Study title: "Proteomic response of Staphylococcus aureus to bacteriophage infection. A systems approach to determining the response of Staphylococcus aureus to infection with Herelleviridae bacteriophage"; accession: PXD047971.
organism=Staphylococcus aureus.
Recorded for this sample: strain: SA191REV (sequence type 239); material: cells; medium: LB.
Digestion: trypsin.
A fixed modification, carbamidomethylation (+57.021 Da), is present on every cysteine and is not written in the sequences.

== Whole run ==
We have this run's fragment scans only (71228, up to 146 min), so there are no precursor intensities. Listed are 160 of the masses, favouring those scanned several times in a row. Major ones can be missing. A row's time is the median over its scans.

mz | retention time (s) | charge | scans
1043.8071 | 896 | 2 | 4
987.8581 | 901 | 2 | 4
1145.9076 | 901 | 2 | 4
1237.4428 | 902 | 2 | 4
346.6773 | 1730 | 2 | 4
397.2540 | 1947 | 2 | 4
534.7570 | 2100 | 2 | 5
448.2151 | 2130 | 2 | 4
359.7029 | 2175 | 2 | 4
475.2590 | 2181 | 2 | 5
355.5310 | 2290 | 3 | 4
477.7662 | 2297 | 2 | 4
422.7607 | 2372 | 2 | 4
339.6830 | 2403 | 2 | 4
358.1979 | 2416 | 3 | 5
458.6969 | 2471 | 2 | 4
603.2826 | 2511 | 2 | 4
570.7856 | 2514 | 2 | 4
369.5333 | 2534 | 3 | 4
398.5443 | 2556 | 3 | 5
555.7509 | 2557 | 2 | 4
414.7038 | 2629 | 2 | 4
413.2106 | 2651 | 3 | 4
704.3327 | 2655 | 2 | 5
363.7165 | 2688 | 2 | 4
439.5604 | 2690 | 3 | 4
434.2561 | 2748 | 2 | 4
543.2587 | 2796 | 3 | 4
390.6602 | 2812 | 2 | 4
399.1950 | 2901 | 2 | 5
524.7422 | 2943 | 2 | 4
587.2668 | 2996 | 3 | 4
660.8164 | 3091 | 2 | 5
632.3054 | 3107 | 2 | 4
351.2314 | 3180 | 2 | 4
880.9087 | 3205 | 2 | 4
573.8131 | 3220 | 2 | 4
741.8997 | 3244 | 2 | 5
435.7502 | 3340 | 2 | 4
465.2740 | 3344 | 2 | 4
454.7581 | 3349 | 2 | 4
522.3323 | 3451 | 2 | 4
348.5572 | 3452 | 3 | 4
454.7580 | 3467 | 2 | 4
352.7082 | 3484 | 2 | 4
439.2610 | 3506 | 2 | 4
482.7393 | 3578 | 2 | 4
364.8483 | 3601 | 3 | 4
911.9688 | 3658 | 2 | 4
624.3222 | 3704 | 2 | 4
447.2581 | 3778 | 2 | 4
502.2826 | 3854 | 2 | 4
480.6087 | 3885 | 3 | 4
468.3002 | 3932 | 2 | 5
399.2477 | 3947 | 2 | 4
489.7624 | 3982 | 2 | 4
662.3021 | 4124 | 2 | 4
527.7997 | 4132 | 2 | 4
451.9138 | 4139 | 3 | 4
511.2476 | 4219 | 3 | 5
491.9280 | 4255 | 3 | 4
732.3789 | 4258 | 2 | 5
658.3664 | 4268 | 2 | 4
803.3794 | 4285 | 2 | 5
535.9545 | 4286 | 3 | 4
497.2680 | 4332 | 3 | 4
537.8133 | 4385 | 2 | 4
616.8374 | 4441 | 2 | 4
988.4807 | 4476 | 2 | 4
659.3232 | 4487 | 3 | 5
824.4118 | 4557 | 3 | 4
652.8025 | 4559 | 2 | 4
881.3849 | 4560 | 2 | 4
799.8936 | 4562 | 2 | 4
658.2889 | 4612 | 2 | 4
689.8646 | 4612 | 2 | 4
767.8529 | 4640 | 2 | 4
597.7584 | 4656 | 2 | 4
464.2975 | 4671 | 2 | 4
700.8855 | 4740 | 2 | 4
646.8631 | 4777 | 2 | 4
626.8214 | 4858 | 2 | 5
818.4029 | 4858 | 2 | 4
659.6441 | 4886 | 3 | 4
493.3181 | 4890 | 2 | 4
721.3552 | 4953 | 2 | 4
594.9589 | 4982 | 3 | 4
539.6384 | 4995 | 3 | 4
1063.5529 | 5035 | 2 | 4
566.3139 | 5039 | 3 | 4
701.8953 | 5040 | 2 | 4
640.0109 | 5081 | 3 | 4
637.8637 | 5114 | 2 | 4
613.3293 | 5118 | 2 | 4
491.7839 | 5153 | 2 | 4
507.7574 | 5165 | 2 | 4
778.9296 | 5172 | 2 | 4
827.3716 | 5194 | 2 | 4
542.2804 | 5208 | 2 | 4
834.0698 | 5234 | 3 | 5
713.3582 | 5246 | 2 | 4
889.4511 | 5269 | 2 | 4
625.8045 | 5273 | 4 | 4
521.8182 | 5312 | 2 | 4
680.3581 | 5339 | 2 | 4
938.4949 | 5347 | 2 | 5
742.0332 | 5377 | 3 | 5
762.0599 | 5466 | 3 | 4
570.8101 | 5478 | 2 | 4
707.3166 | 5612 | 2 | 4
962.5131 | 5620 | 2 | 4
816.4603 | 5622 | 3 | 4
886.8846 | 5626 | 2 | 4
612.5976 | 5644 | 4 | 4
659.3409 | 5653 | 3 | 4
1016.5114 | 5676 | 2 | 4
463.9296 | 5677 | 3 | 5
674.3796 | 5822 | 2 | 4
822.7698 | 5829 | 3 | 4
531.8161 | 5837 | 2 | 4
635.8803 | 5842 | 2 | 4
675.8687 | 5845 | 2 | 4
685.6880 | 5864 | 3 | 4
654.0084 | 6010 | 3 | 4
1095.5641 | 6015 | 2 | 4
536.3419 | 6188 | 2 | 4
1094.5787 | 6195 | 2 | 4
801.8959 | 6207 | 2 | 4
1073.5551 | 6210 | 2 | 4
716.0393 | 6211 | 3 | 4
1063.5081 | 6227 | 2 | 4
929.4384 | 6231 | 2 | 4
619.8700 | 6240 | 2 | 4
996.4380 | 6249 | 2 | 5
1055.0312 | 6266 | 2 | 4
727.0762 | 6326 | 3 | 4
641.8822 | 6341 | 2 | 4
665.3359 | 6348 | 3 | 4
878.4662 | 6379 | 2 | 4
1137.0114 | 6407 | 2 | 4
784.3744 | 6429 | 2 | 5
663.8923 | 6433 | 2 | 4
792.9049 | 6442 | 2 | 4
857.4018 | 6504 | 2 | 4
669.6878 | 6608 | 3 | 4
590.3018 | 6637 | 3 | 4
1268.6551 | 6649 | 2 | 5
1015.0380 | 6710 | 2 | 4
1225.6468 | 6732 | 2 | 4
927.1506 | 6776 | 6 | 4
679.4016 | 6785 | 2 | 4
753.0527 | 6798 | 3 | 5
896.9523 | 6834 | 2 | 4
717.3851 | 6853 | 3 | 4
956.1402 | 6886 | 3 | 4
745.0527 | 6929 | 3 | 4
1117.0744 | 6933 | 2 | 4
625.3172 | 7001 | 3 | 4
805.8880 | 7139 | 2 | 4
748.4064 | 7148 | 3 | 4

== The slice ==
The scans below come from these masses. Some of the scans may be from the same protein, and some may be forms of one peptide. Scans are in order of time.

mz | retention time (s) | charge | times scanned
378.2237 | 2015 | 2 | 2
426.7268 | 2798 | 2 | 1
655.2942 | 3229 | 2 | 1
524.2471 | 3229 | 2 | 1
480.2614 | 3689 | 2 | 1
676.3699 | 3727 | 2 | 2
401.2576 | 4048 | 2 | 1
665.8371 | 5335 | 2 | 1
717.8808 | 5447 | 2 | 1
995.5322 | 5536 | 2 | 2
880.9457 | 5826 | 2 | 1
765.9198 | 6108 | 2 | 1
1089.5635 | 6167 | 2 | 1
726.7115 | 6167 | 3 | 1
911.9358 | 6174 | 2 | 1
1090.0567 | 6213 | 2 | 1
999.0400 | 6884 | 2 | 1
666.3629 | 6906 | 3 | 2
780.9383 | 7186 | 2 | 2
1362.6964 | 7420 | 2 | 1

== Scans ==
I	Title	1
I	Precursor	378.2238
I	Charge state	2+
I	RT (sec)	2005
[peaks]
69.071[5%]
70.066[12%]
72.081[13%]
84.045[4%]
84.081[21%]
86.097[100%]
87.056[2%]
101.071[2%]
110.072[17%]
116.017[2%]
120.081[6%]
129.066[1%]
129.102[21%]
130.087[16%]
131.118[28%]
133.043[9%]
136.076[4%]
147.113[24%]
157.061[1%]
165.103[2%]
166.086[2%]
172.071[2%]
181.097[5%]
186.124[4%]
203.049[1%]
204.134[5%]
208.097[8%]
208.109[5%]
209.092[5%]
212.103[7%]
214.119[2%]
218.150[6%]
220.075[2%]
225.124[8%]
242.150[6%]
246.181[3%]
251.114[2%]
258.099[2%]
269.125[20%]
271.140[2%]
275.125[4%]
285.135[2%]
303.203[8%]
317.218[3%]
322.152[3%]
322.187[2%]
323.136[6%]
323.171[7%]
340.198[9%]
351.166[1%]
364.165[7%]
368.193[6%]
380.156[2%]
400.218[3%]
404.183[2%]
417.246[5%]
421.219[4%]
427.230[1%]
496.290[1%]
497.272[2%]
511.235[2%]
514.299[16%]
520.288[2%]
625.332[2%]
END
Top candidate: QPNVVAK
Posterior probability: 50%
Other contenders: none of these (confidence 50%)
Ion assignments: {"70.066": "imm P", "72.081": "imm V", "84.045": "imm Q-NH3", "84.081": "imm K-NH3", "87.056": "imm N", "101.071": "a1", "129.102": "y1-H2O", "130.087": "y1-NH3", "147.113": "y1", "208.109": "b2-H2O", "209.092": "b2-NH3", "218.150": "y2", "317.218": "y3", "322.152": "b3-H2O", "323.136": "b3-NH3", "421.219": "b4-H2O", "520.288": "b5-H2O"}

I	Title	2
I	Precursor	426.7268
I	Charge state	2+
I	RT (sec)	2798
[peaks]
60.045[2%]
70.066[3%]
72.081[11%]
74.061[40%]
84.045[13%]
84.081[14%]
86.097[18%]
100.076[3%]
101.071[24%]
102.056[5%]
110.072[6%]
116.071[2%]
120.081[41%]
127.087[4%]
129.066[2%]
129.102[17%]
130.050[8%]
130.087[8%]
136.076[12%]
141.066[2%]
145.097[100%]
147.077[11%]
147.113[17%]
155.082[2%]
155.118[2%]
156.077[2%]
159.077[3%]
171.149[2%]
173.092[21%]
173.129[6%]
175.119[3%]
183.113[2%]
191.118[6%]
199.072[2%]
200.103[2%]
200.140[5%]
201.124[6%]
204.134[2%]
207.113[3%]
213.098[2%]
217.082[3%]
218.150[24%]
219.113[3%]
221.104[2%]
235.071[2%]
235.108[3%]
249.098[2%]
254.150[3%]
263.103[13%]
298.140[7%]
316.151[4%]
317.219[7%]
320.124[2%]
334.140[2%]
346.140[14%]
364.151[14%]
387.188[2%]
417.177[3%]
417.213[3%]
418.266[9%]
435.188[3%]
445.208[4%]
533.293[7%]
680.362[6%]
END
Top candidate: TAFDTVAK
Posterior probability: 99%
Ion assignments: {"72.081": "imm V", "74.061": "a1", "84.081": "imm K-NH3", "120.081": "imm F", "129.102": "y1-H2O", "130.087": "y1-NH3", "145.097": "a2", "147.113": "y1", "155.082": "b2-H2O", "173.092": "b2", "191.118": "internal AF-CO", "199.072": "internal DT-H2O", "200.140": "y2-H2O", "201.124": "y2-NH3", "217.082": "internal DT", "218.150": "y2", "219.113": "internal AF", "235.108": "internal FD-CO", "263.103": "internal FD", "298.140": "internal DTV-H2O", "316.151": "internal DTV", "317.219": "y3", "334.140": "internal AFD", "346.140": "internal FDT-H2O", "364.151": "internal FDT", "387.188": "internal DTVA", "417.177": "b4-H2O", "418.266": "y4", "435.188": "b4", "533.293": "y5", "680.362": "y6"}

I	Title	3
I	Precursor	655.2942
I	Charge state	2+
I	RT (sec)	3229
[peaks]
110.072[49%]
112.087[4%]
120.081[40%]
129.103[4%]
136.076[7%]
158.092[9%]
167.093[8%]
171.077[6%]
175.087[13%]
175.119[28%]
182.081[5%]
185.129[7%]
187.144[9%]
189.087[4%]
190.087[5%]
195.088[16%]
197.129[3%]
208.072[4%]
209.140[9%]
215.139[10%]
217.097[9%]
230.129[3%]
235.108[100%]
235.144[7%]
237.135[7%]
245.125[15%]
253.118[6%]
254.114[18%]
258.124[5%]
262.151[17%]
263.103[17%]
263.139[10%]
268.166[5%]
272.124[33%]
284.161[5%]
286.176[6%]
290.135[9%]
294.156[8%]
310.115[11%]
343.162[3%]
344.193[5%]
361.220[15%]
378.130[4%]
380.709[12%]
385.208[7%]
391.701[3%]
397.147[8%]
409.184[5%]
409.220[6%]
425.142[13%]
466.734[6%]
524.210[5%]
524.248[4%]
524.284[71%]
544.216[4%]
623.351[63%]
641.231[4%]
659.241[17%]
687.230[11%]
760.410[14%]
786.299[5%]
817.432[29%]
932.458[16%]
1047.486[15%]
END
Top candidate: DFDDGHVYVSR
Posterior probability: 99%
Ion assignments: {"110.072": "imm H", "112.087": "imm R-NH3", "120.081": "imm F", "136.076": "imm Y", "158.092": "y1-NH3", "167.093": "internal GH-CO", "175.119": "y1", "195.088": "internal GH", "209.140": "internal HV-CO", "235.108": "a2", "235.144": "internal VY-CO", "237.135": "internal HV", "245.125": "y2-NH3", "262.151": "y2", "263.103": "b2", "263.139": "internal VY", "294.156": "internal GHV", "310.115": "internal DGH", "344.193": "y3-NH3", "361.220": "y3", "378.130": "b3", "380.709": "y6^2", "409.184": "internal DGHV", "409.220": "y7^2", "425.142": "internal DDGH", "466.734": "y8^2", "524.248": "y9^2", "524.284": "y4", "623.351": "y5", "760.410": "y6", "786.299": "b7", "817.432": "y7", "932.458": "y8", "1047.486": "y9"}

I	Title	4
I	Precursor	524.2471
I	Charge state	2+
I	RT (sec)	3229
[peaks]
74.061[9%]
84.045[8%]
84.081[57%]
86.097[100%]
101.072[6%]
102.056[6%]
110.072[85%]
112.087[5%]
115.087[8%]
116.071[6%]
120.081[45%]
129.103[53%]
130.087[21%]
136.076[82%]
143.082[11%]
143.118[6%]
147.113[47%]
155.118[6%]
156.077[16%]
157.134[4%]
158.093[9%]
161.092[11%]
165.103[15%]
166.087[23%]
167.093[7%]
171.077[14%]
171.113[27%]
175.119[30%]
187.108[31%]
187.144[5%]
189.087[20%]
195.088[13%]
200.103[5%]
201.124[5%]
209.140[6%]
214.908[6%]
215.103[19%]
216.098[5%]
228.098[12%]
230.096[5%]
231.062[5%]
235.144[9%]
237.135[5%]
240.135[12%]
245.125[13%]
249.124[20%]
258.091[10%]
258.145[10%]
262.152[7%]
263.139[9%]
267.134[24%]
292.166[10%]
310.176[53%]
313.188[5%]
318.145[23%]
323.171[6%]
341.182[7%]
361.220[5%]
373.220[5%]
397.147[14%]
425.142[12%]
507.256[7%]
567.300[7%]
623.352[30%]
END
Against scan 3, this peptide measures about 262.09 Da lighter. Shared peaks include scan 3's y1, y2, y3 and y5.
Top candidate: DDGHVYVSR
Posterior probability: 70%
Other contenders: none of these (confidence 30%)
Ion assignments: {"110.072": "imm H", "112.087": "imm R-NH3", "136.076": "imm Y", "158.093": "y1-NH3", "175.119": "y1", "231.062": "b2", "245.125": "y2-NH3", "262.152": "y2", "361.220": "y3", "397.147": "a4", "425.142": "b4", "507.256": "y4-NH3", "623.352": "y5"}

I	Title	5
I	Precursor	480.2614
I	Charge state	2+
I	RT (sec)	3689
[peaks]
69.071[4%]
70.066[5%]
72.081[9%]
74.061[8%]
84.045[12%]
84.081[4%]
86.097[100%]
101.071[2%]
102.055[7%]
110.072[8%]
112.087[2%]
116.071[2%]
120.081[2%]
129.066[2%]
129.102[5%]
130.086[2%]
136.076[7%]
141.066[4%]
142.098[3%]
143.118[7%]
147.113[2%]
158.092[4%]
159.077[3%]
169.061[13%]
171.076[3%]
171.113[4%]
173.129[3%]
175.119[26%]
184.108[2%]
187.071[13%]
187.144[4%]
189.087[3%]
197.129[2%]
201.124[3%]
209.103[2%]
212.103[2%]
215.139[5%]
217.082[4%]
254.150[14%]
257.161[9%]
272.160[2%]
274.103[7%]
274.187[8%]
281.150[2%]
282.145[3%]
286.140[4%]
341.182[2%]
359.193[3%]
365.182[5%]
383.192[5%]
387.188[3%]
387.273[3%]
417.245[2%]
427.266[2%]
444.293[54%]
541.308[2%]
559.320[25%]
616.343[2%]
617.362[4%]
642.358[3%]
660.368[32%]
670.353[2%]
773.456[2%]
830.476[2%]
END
Top candidate: EGITDGLVR
Posterior probability: 99%
Ion assignments: {"72.081": "imm V", "74.061": "imm T", "84.045": "imm E-H2O", "86.097": "imm L/I", "102.055": "a1", "112.087": "imm R-NH3", "143.118": "internal GI-CO", "158.092": "y1-NH3", "159.077": "a2", "169.061": "b2-H2O", "171.113": "internal GI", "175.119": "y1", "187.071": "b2", "187.144": "internal IT-CO", "189.087": "internal TD-CO", "197.129": "internal IT-H2O", "215.139": "internal IT", "217.082": "internal TD", "257.161": "y2-NH3", "272.160": "a3", "274.103": "internal TDG", "274.187": "y2", "282.145": "b3-H2O", "286.140": "internal DGL", "383.192": "b4-H2O", "387.188": "internal GITD", "387.273": "y3", "427.266": "y4-NH3", "444.293": "y4", "541.308": "y5-H2O", "559.320": "y5", "642.358": "y6-H2O", "660.368": "y6", "773.456": "y7", "830.476": "y8"}

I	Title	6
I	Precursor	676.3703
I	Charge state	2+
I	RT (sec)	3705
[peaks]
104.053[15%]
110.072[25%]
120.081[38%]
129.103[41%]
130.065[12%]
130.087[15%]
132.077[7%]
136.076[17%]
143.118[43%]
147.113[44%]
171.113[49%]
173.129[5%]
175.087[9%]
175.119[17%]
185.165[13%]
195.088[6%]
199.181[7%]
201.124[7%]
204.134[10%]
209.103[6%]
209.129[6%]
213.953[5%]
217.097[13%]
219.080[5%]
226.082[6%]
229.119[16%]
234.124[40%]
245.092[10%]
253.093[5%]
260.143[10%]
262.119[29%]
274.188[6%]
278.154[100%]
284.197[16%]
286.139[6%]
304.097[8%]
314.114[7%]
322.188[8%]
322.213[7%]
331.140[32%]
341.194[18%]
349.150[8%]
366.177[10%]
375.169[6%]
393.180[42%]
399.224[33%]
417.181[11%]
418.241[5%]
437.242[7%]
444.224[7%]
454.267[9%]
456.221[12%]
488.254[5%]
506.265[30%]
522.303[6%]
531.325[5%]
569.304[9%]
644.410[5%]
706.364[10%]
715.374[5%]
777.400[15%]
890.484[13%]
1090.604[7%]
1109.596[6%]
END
Top candidate: NPHLLITGGTGSGK
Posterior probability: 50%
Other contenders: none of these (confidence 50%)
Ion assignments: {"110.072": "imm H", "129.103": "y1-H2O", "130.087": "y1-NH3", "147.113": "y1", "204.134": "y2", "437.242": "y10-NH3^2", "488.254": "y6-H2O", "506.265": "y6", "777.400": "y9", "890.484": "y10"}

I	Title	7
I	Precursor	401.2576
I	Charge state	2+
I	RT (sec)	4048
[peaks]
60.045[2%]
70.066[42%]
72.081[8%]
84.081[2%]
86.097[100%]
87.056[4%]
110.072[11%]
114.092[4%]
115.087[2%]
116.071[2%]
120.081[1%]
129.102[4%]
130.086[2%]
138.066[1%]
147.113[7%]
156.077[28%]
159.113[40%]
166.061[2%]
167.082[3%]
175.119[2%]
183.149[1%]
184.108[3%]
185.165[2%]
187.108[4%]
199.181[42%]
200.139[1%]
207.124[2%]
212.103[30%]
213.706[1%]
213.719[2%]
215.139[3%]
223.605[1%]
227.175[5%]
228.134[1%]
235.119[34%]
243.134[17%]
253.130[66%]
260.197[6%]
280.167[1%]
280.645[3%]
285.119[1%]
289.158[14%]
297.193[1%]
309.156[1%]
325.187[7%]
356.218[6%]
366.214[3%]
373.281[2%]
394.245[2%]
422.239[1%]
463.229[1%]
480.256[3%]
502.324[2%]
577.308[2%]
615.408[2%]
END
Top candidate: SVIEIIK
Posterior probability: 95%
Ion assignments: {"60.045": "a1", "72.081": "imm V", "84.081": "imm K-NH3", "86.097": "imm L/I", "129.102": "y1-H2O", "130.086": "y1-NH3", "147.113": "y1", "159.113": "a2", "187.108": "b2", "260.197": "y2", "356.218": "internal IEI", "373.281": "y3", "502.324": "y4", "615.408": "y5"}

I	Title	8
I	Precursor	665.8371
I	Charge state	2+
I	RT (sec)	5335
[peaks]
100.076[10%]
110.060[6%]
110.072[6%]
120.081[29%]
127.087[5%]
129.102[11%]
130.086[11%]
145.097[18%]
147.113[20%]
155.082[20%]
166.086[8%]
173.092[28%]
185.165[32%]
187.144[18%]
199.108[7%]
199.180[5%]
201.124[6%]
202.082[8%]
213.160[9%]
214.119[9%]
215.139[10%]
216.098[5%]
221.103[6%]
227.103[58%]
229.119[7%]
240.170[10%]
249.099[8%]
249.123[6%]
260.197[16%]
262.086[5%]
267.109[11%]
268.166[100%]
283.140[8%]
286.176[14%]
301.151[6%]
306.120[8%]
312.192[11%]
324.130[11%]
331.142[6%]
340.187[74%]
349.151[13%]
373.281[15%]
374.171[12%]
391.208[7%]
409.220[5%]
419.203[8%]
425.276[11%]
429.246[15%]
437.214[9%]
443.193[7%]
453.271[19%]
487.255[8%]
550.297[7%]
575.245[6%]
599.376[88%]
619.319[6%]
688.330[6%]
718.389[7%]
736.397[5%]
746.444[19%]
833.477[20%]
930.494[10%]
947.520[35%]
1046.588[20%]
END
Top candidate: EHGLISVVDNTF
Posterior probability: 90%
Ion assignments: {"110.072": "imm H", "120.081": "imm F", "166.086": "y1", "249.099": "b2-H2O", "249.123": "y2-H2O", "267.109": "b2", "306.120": "b3-H2O", "324.130": "b3", "409.220": "a4", "419.203": "b4-H2O", "437.214": "b4", "550.297": "b5", "619.319": "b6-H2O", "718.389": "b7-H2O", "736.397": "b7"}

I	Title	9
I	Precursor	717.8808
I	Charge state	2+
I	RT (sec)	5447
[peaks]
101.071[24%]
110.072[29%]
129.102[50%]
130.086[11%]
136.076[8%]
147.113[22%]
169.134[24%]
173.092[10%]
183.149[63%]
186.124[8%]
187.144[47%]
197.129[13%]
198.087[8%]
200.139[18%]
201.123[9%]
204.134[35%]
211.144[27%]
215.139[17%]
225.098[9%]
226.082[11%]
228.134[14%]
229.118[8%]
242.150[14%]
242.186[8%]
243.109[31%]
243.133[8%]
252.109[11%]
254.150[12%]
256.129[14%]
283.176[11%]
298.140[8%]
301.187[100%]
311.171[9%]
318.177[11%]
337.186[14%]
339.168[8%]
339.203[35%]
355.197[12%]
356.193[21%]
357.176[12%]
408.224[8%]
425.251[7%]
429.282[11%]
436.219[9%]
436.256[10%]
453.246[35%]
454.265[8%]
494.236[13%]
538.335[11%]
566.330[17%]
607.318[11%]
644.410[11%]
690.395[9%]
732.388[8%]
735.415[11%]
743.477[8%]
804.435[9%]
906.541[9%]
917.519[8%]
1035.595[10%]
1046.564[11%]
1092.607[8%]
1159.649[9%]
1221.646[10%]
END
Top candidate: SSVESVITALENGK selected as M+1
Posterior probability: 35%
Other contenders: SSVESVIATLENGK selected as M+1 (confidence 30%); none of these (confidence 35%)
Another sequence also explains some of the peaks.
Ion assignments (first sequence): {"129.102": "y1-H2O", "130.086": "y1-NH3", "147.113": "y1", "186.124": "y2-H2O", "204.134": "y2", "256.129": "b3-H2O", "318.177": "y3", "732.388": "y7"}

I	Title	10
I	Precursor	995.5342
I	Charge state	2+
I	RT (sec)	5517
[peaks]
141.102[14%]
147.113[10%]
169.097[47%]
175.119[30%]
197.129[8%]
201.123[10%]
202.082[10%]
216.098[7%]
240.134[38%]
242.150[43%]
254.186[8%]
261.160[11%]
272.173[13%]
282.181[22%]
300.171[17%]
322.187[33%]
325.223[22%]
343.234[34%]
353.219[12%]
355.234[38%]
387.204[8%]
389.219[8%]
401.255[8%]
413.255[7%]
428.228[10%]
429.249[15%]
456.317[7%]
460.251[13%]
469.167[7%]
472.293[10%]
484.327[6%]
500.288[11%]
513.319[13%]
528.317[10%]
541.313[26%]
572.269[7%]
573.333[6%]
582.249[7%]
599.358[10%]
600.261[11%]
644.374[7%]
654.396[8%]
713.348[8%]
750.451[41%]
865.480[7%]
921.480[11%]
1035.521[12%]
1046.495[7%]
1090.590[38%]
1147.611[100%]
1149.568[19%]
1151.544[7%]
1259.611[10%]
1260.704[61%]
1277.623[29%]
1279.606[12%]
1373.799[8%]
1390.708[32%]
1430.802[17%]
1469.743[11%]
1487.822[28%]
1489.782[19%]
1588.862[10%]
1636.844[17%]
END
Top candidate: ISNSTGGILGPQDSYLLVR
Posterior probability: 99%
Ion assignments: {"175.119": "y1", "201.123": "b2", "216.098": "internal TGG", "600.261": "b7-NH3", "713.348": "b8-NH3", "750.451": "y6", "865.480": "y7", "1090.590": "y9", "1147.611": "y10", "1260.704": "y11", "1430.802": "y13", "1487.822": "y14", "1588.862": "y15"}
Probable co-eluting peptide: APAIFVIQNNNYAISTPR, 2+, precursor 995.03. Ions: b2 169.097, b3 240.134, y2 272.173, b4 353.219, y4 460.251, b5 500.288, y5 573.333, b6 599.358, y6 644.374, y8 921.480, y9 1035.521, y10 1149.568, y11 1277.623, y12 1390.708, y13 1489.782, y14 1636.844

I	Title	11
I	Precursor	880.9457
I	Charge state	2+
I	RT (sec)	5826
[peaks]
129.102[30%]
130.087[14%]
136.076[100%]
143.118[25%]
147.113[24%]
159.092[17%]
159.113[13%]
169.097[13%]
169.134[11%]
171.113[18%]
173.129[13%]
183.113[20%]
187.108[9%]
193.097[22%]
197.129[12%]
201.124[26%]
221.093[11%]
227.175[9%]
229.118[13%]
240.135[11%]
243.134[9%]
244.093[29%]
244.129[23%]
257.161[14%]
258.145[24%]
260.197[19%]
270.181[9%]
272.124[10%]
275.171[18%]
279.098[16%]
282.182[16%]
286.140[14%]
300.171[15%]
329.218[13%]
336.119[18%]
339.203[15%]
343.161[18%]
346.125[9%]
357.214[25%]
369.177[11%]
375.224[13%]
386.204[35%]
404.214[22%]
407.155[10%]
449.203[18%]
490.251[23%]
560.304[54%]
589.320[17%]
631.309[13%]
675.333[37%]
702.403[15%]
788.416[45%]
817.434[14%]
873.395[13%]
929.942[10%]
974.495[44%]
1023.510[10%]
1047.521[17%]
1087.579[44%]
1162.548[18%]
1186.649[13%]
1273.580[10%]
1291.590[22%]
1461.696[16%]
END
Top candidate: ISVGIEDTEDLVDDLK
Posterior probability: 99%
Ion assignments: {"129.102": "y1-H2O", "130.087": "y1-NH3", "147.113": "y1", "173.129": "a2", "183.113": "b2-H2O", "201.124": "b2", "244.129": "internal SVG", "260.197": "y2", "270.181": "internal VGI", "282.182": "b3-H2O", "329.218": "a4", "339.203": "b4-H2O", "346.125": "internal EDT", "357.214": "b4", "375.224": "y3", "490.251": "y4", "589.320": "y5", "702.403": "y6", "817.434": "y7", "1047.521": "y9", "1162.548": "y10", "1273.580": "y11-H2O", "1291.590": "y11", "1461.696": "y13"}

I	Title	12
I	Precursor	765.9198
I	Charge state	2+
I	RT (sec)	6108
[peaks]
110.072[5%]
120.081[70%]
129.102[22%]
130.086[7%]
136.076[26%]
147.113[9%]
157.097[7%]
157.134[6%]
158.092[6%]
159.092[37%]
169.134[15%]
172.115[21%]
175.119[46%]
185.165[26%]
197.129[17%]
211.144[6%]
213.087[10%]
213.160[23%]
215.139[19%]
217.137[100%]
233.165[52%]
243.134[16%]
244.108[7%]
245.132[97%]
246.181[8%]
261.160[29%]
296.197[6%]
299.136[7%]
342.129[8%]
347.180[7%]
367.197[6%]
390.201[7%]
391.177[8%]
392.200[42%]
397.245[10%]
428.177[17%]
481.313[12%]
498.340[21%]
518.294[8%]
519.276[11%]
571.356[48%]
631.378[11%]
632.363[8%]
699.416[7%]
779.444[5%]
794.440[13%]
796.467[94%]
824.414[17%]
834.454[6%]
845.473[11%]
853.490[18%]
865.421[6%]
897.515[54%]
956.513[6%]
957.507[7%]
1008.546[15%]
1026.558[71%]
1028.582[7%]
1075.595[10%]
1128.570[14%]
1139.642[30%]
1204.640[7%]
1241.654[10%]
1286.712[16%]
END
Top candidate: MLFIETPSNPLLR
Posterior probability: 99%
Ion assignments: {"120.081": "imm F", "158.092": "y1-NH3", "175.119": "y1", "211.144": "internal PL", "215.139": "internal IE-CO", "217.137": "a2", "233.165": "internal LF-CO", "243.134": "internal IE", "245.132": "b2", "261.160": "internal LF", "299.136": "internal PSN", "390.201": "internal FIE", "392.200": "b3", "481.313": "y4-NH3", "498.340": "y4", "699.416": "y6", "779.444": "y7-NH3", "796.467": "y7", "897.515": "y8", "1008.546": "y9-H2O", "1026.558": "y9", "1139.642": "y10", "1286.712": "y11"}

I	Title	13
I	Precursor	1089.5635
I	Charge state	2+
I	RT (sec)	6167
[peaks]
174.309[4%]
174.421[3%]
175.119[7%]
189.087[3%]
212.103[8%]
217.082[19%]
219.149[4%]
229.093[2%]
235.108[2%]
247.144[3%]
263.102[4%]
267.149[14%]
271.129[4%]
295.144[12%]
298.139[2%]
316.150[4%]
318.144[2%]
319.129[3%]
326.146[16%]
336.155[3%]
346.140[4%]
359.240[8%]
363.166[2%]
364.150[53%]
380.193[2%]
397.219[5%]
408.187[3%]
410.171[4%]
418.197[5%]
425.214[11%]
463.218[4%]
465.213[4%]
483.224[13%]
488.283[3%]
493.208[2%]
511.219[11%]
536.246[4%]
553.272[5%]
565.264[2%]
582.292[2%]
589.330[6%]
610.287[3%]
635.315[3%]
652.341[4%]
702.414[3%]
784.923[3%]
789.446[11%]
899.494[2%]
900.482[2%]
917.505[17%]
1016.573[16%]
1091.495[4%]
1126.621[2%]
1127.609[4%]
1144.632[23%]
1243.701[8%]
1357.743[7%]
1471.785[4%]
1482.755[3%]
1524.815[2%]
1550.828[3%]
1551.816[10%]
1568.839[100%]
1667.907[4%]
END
Top candidate: TDFFVPNNVQVQSLTEAIR
Posterior probability: 99%
Ion assignments: {"175.119": "y1", "189.087": "a2", "212.103": "internal PN", "217.082": "b2", "219.149": "internal FV-CO", "229.093": "internal NN", "235.108": "internal DF-CO", "247.144": "internal FV", "263.102": "internal DF", "267.149": "internal FF-CO", "295.144": "internal FF", "326.146": "internal PNN", "336.155": "a3", "346.140": "b3-H2O", "359.240": "y3", "364.150": "b3", "410.171": "internal DFF", "425.214": "internal VPNN", "483.224": "a4", "488.283": "y4", "493.208": "b4-H2O", "511.219": "b4", "553.272": "internal PNNVQ", "582.292": "a5", "589.330": "y5", "610.287": "b5", "652.341": "internal PNNVQV", "702.414": "y6", "784.923": "y14^2", "789.446": "y7", "899.494": "y8-H2O", "900.482": "y8-NH3", "917.505": "y8", "1016.573": "y9", "1126.621": "y10-H2O", "1127.609": "y10-NH3", "1144.632": "y10", "1243.701": "y11", "1357.743": "y12", "1471.785": "y13", "1550.828": "y14-H2O", "1551.816": "y14-NH3", "1568.839": "y14", "1667.907": "y15"}

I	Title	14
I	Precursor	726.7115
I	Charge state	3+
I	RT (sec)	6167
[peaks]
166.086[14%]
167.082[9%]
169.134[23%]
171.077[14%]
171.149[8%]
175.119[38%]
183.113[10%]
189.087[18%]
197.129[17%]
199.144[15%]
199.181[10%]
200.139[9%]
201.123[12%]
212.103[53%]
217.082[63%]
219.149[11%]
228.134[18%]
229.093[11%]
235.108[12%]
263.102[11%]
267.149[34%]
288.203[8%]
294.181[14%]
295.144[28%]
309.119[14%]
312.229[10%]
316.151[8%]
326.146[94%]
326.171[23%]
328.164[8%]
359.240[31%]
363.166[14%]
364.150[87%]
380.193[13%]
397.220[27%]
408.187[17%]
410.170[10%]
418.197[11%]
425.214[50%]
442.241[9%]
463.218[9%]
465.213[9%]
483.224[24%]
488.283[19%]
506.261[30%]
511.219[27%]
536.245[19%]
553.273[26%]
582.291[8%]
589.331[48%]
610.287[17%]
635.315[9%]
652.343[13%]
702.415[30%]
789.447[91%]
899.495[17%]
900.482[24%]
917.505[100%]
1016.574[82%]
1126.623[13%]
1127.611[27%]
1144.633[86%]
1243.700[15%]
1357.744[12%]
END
The same neutral mass as scan 13, at another charge and at about the same time. Shared peaks include scan 13's y5, y6, y7, y8, y9, y10, y11 and y12.
Top candidate: TDFFVPNNVQVQSLTEAIR
Posterior probability: 99%
Ion assignments: {"169.134": "internal VP-CO", "175.119": "y1", "183.113": "internal SL-H2O", "189.087": "a2", "197.129": "internal VP", "200.139": "internal VQ-CO", "201.123": "internal SL", "212.103": "internal PN", "217.082": "b2", "228.134": "internal VQ", "229.093": "internal NN", "235.108": "internal DF-CO", "263.102": "internal DF", "267.149": "internal FF-CO", "288.203": "y2", "295.144": "internal FF", "326.146": "internal PNN", "328.164": "internal NNV", "359.240": "y3", "364.150": "b3", "410.170": "internal DFF", "425.214": "internal VPNN", "483.224": "a4", "488.283": "y4", "511.219": "b4", "553.273": "internal PNNVQ", "582.291": "a5", "589.331": "y5", "610.287": "b5", "652.343": "internal PNNVQV", "702.415": "y6", "789.447": "y7", "899.495": "y8-H2O", "900.482": "y8-NH3", "917.505": "y8", "1016.574": "y9", "1126.623": "y10-H2O", "1127.611": "y10-NH3", "1144.633": "y10", "1243.700": "y11", "1357.744": "y12"}

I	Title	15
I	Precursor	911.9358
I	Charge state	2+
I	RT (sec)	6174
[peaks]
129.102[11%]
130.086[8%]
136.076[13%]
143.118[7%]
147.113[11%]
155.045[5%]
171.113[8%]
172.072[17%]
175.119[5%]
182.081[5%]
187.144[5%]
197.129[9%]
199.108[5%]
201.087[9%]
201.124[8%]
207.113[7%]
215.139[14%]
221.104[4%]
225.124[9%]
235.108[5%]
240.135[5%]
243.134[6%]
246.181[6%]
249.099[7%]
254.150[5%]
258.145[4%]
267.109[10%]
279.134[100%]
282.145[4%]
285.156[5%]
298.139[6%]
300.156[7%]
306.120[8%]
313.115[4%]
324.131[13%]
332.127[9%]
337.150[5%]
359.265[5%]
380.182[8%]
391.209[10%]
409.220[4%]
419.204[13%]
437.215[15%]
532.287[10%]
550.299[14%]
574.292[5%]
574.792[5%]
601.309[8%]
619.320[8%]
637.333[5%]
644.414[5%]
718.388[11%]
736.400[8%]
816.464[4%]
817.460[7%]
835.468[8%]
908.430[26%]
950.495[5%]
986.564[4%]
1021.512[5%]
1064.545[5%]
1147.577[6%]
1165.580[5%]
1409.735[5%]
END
Relative to scan 8, the neutral mass is about 492.20 Da heavier. Shared peaks include scan 8's b2, b3, b4, b5 and b7.
Top candidate: EHGLISVVDNTFMTPY
Posterior probability: 99%
Ion assignments: {"136.076": "imm Y", "143.118": "internal GL-CO", "171.113": "internal GL", "182.081": "y1", "199.108": "internal TP", "201.124": "internal IS", "249.099": "b2-H2O", "267.109": "b2", "279.134": "y2", "306.120": "b3-H2O", "324.131": "b3", "380.182": "y3", "409.220": "a4", "419.204": "b4-H2O", "437.215": "b4", "532.287": "b5-H2O", "550.299": "b5", "574.292": "b11-H2O^2", "574.792": "b11-H2O^2 13C", "619.320": "b6-H2O", "637.333": "b6", "718.388": "b7-H2O", "736.400": "b7", "817.460": "b8-H2O", "835.468": "b8", "950.495": "b9", "1064.545": "b10", "1147.577": "b11-H2O", "1165.580": "b11"}

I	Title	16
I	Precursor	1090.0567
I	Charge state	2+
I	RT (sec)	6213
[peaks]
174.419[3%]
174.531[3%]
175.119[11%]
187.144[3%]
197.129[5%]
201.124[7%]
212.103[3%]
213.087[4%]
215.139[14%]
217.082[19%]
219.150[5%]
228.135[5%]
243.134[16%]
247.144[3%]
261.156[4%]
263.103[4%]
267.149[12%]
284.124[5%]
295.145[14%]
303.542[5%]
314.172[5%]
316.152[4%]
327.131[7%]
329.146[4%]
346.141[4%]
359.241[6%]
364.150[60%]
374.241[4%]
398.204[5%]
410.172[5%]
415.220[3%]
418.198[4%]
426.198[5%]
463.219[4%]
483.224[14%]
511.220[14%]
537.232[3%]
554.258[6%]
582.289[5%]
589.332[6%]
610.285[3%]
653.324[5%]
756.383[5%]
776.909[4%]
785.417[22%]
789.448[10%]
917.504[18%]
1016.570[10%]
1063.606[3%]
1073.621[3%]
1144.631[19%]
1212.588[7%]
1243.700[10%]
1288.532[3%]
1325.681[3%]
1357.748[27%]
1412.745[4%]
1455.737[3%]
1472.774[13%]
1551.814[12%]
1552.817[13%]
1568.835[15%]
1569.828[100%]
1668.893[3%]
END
Relative to scan 14, this peptide measures about 0.99 Da heavier. Recurring here: that scan's y3, y5, y7, y8, y9, y10, y11 and y12.
Top candidate: TDFFVPN(+0.98)NVQVQSLTEAIR
Posterior probability: 98%
Ion assignments: {"175.119": "y1", "187.144": "internal LT-CO", "197.129": "internal VP", "201.124": "internal SL", "213.087": "internal PN(+0.98)", "215.139": "internal LT", "217.082": "b2", "219.150": "internal FV-CO", "228.135": "internal VQ", "247.144": "internal FV", "263.103": "internal DF", "267.149": "internal FF-CO", "295.145": "internal FF", "314.172": "internal EAI", "327.131": "internal PN(+0.98)N", "329.146": "internal N(+0.98)NV", "346.141": "b3-H2O", "359.241": "y3", "364.150": "b3", "410.172": "internal DFF", "415.220": "internal LTEA", "426.198": "internal VPN(+0.98)N", "483.224": "a4", "511.220": "b4", "554.258": "internal PN(+0.98)NVQ", "582.289": "a5", "589.332": "y5", "610.285": "b5", "653.324": "internal PN(+0.98)NVQV", "776.909": "y14-NH3^2", "785.417": "y14^2", "789.448": "y7", "917.504": "y8", "1016.570": "y9", "1144.631": "y10", "1243.700": "y11", "1357.748": "y12", "1455.737": "y13-NH3", "1472.774": "y13", "1551.814": "y14-H2O", "1552.817": "y14-H2O 13C", "1569.828": "y14", "1668.893": "y15"}

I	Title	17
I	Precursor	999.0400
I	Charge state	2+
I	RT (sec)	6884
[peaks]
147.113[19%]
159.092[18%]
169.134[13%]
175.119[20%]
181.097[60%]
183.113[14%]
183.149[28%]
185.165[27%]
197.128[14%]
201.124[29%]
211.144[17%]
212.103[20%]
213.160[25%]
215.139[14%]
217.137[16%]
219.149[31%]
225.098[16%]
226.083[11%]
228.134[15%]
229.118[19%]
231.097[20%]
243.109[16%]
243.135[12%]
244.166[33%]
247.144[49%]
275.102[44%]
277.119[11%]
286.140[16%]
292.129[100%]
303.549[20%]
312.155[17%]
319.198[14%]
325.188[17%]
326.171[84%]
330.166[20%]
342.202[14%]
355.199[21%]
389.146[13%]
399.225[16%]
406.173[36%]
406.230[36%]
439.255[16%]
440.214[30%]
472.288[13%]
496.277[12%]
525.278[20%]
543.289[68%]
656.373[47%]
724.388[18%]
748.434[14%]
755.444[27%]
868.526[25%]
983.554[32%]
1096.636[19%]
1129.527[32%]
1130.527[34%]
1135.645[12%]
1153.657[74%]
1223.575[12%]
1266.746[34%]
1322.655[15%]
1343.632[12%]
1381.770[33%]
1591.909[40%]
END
Top candidate: YQNPLDLGIDIVLHSATK
Posterior probability: 99%
Ion assignments: {"147.113": "y1", "183.149": "internal PL-CO", "185.165": "internal IV-CO", "201.124": "internal LD-CO", "211.144": "internal PL", "212.103": "internal NP", "213.160": "internal IV", "225.098": "internal HS", "229.118": "internal LD", "243.109": "internal QN", "275.102": "b2-NH3", "286.140": "internal DLG", "292.129": "b2", "319.198": "y3", "325.188": "internal NPL", "326.171": "internal PLD", "342.202": "internal LDL", "389.146": "b3-NH3", "399.225": "internal LDLG", "406.173": "b3", "406.230": "y4", "439.255": "internal PLDL", "440.214": "internal NPLD", "496.277": "internal PLDLG", "525.278": "y5-H2O", "543.289": "y5", "656.373": "y6", "755.444": "y7", "868.526": "y8", "983.554": "y9", "1096.636": "y10", "1135.645": "y11-H2O", "1153.657": "y11", "1266.746": "y12", "1381.770": "y13", "1591.909": "y15"}

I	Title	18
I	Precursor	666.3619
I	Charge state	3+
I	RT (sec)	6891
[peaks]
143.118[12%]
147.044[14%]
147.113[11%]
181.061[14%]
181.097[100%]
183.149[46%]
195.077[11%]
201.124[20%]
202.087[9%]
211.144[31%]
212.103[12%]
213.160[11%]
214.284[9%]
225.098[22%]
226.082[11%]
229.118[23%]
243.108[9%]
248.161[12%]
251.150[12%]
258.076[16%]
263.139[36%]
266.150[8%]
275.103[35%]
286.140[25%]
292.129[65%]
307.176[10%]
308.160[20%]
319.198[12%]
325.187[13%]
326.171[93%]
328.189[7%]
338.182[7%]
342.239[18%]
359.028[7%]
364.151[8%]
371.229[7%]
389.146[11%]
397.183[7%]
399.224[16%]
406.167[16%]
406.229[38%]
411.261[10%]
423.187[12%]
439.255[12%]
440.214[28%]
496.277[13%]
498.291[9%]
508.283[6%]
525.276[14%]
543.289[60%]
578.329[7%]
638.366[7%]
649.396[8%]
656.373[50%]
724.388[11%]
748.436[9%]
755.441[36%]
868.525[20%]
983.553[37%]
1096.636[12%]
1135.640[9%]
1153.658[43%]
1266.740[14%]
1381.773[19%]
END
The same neutral mass as scan 17, in a different charge state and at about the same time. Recurring here: that scan's y6, y7, y8, y9, y10, y11, y12 and y13.
Top candidate: YQNPLDLGIDIVLHSATK
Posterior probability: 99%
Ion assignments: {"147.113": "y1", "183.149": "internal PL-CO", "201.124": "internal LD-CO", "211.144": "internal PL", "212.103": "internal NP", "213.160": "internal IV", "225.098": "internal HS", "229.118": "internal LD", "243.108": "internal QN", "248.161": "y2", "251.150": "internal LH", "263.139": "y5-H2O^2", "275.103": "b2-NH3", "286.140": "internal DLG", "292.129": "b2", "319.198": "y3", "325.187": "internal NPL", "326.171": "internal PLD", "328.189": "internal DIV", "338.182": "internal LHS", "389.146": "b3-NH3", "397.183": "internal HSAT", "399.224": "internal LDLG", "406.229": "y4", "439.255": "internal PLDL", "440.214": "internal NPLD", "496.277": "internal PLDLG", "525.276": "y5-H2O", "543.289": "y5", "638.366": "y6-H2O", "656.373": "y6", "755.441": "y7", "868.525": "y8", "983.553": "y9", "1096.636": "y10", "1135.640": "y11-H2O", "1153.658": "y11", "1266.740": "y12", "1381.773": "y13"}

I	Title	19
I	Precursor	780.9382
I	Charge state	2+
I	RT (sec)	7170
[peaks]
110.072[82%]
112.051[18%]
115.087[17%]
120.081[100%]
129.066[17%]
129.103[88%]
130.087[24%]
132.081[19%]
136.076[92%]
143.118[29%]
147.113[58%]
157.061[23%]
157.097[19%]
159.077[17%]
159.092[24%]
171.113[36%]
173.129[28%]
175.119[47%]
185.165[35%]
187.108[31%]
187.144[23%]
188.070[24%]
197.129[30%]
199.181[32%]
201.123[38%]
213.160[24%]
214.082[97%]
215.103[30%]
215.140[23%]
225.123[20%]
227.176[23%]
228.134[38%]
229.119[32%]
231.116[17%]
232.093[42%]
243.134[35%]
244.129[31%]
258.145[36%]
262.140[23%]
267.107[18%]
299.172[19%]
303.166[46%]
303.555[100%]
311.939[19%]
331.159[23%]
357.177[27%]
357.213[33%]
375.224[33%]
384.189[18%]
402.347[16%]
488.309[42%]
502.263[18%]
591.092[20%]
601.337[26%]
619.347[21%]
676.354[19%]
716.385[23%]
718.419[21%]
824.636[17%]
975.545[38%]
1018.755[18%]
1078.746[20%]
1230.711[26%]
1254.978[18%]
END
Top candidate: SSGVAAISAVVMLLDK
Posterior probability: 99%
Ion assignments: {"129.103": "y1-H2O", "130.087": "y1-NH3", "147.113": "y1", "157.061": "b2-H2O", "214.082": "b3-H2O", "228.134": "internal GVA", "232.093": "b3", "244.129": "y2-H2O", "258.145": "internal SAV", "262.140": "y2", "299.172": "internal GVAA", "303.166": "a4", "331.159": "b4", "357.213": "y3-H2O", "375.224": "y3", "384.189": "b5-H2O", "488.309": "y4", "601.337": "y5-H2O", "619.347": "y5", "718.419": "y6", "975.545": "y9", "1230.711": "y12"}

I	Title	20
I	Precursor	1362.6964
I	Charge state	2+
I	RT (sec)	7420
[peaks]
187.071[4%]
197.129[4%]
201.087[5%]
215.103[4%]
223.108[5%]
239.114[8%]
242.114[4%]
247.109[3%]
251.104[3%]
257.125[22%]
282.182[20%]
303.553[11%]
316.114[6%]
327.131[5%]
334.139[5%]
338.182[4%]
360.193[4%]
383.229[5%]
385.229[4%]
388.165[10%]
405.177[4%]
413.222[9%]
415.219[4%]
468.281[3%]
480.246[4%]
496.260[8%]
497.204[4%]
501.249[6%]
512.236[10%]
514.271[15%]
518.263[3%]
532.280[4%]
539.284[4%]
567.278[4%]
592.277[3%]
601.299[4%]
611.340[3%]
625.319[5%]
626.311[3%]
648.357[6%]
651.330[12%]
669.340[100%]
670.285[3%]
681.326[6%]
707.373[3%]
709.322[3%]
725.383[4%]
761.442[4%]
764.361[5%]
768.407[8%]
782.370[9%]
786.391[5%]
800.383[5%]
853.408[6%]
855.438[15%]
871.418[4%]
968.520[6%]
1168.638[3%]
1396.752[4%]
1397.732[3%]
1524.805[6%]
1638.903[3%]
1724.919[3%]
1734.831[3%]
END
Top candidate: ATSYYTLAESLGAVESLISVPALMTH
Posterior probability: 99%
Ion assignments: {"197.129": "internal VP", "201.087": "internal AE", "223.108": "internal SY-CO", "239.114": "y2-H2O", "242.114": "b3-H2O", "251.104": "internal SY", "257.125": "y2", "282.182": "internal PAL", "327.131": "internal YY", "388.165": "y3", "405.177": "b4-H2O", "413.222": "internal PALM", "415.219": "internal TLAE", "501.249": "y4", "514.271": "internal PALMT", "651.330": "y6-H2O", "669.340": "y6", "768.407": "y7", "782.370": "b7-H2O", "800.383": "b7", "853.408": "b8-H2O", "855.438": "y8", "871.418": "b8", "968.520": "y9", "1168.638": "y11", "1396.752": "y13", "1524.805": "y15", "1724.919": "y17"}

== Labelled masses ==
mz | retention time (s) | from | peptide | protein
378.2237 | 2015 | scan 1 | QPNVVAK (only a guess) | Alkaline shock response membrane anchor protein AmaP (A0A6B5DLG6), if the peptide is right
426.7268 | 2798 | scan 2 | TAFDTVAK | Alkaline shock response membrane anchor protein AmaP (A0A6B5DLG6)
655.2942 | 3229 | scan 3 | DFDDGHVYVSR | Alkaline shock response membrane anchor protein AmaP (A0A6B5DLG6)
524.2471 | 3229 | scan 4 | DDGHVYVSR (uncertain) | Alkaline shock response membrane anchor protein AmaP (A0A6B5DLG6), if the peptide is right
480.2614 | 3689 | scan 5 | EGITDGLVR | Bifunctional cystathionine gamma-lyase/homocysteine desulfhydrase (A0A641A922)
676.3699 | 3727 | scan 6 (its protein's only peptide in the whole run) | NPHLLITGGTGSGK (uncertain) | FtsK/SpoIIIE family cell division protein (A0A9P2Z0C3), if the peptide is right (rests on one peptide)
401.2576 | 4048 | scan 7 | SVIEIIK | Bifunctional cystathionine gamma-lyase/homocysteine desulfhydrase (A0A641A922)
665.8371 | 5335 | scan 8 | EHGLISVVDNTF | Bifunctional cystathionine gamma-lyase/homocysteine desulfhydrase (A0A641A922)
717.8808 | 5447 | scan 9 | SSVESVITALENGK selected as M+1 (only a guess) | Bifunctional cystathionine gamma-lyase/homocysteine desulfhydrase (A0A641A922), if the peptide is right
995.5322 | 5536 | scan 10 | ISNSTGGILGPQDSYLLVR | Bifunctional cystathionine gamma-lyase/homocysteine desulfhydrase (A0A641A922)
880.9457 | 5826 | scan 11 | ISVGIEDTEDLVDDLK | Bifunctional cystathionine gamma-lyase/homocysteine desulfhydrase (A0A641A922)
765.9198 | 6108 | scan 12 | MLFIETPSNPLLR | Bifunctional cystathionine gamma-lyase/homocysteine desulfhydrase (A0A641A922)
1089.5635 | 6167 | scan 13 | TDFFVPNNVQVQSLTEAIR | Alkaline shock response membrane anchor protein AmaP (A0A6B5DLG6)
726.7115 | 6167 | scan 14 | TDFFVPNNVQVQSLTEAIR | Alkaline shock response membrane anchor protein AmaP (A0A6B5DLG6)
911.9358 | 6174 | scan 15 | EHGLISVVDNTFMTPY | Bifunctional cystathionine gamma-lyase/homocysteine desulfhydrase (A0A641A922)
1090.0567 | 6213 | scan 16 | TDFFVPN(+0.98)NVQVQSLTEAIR | Alkaline shock response membrane anchor protein AmaP (A0A6B5DLG6)
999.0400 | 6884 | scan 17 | YQNPLDLGIDIVLHSATK | Bifunctional cystathionine gamma-lyase/homocysteine desulfhydrase (A0A641A922)
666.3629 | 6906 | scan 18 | YQNPLDLGIDIVLHSATK | Bifunctional cystathionine gamma-lyase/homocysteine desulfhydrase (A0A641A922)
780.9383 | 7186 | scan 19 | SSGVAAISAVVMLLDK | Bifunctional cystathionine gamma-lyase/homocysteine desulfhydrase (A0A641A922)
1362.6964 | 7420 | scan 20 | ATSYYTLAESLGAVESLISVPALMTH | Bifunctional cystathionine gamma-lyase/homocysteine desulfhydrase (A0A641A922)

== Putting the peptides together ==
- Scans 2, 3, 13, 14 and 16: 3 peptides of Alkaline shock response membrane anchor protein AmaP (CV021_11190, A0A6B5DLG6). These scans cover residues 78-88, 94-101 and 127-145 of its 178 residues. Scans 1 and 4 may belong here too.
- Scans 5, 7, 8, 10, 11, 12, 15, 17, 18, 19 and 20: 10 peptides of Bifunctional cystathionine gamma-lyase/homocysteine desulfhydrase (D7S40_07640, A0A641A922). These scans cover residues 73-88, 138-150, 163-196, 223-241, 256-262, 314-339 and 350-374 of its 380 residues. Scan 9 may belong here too.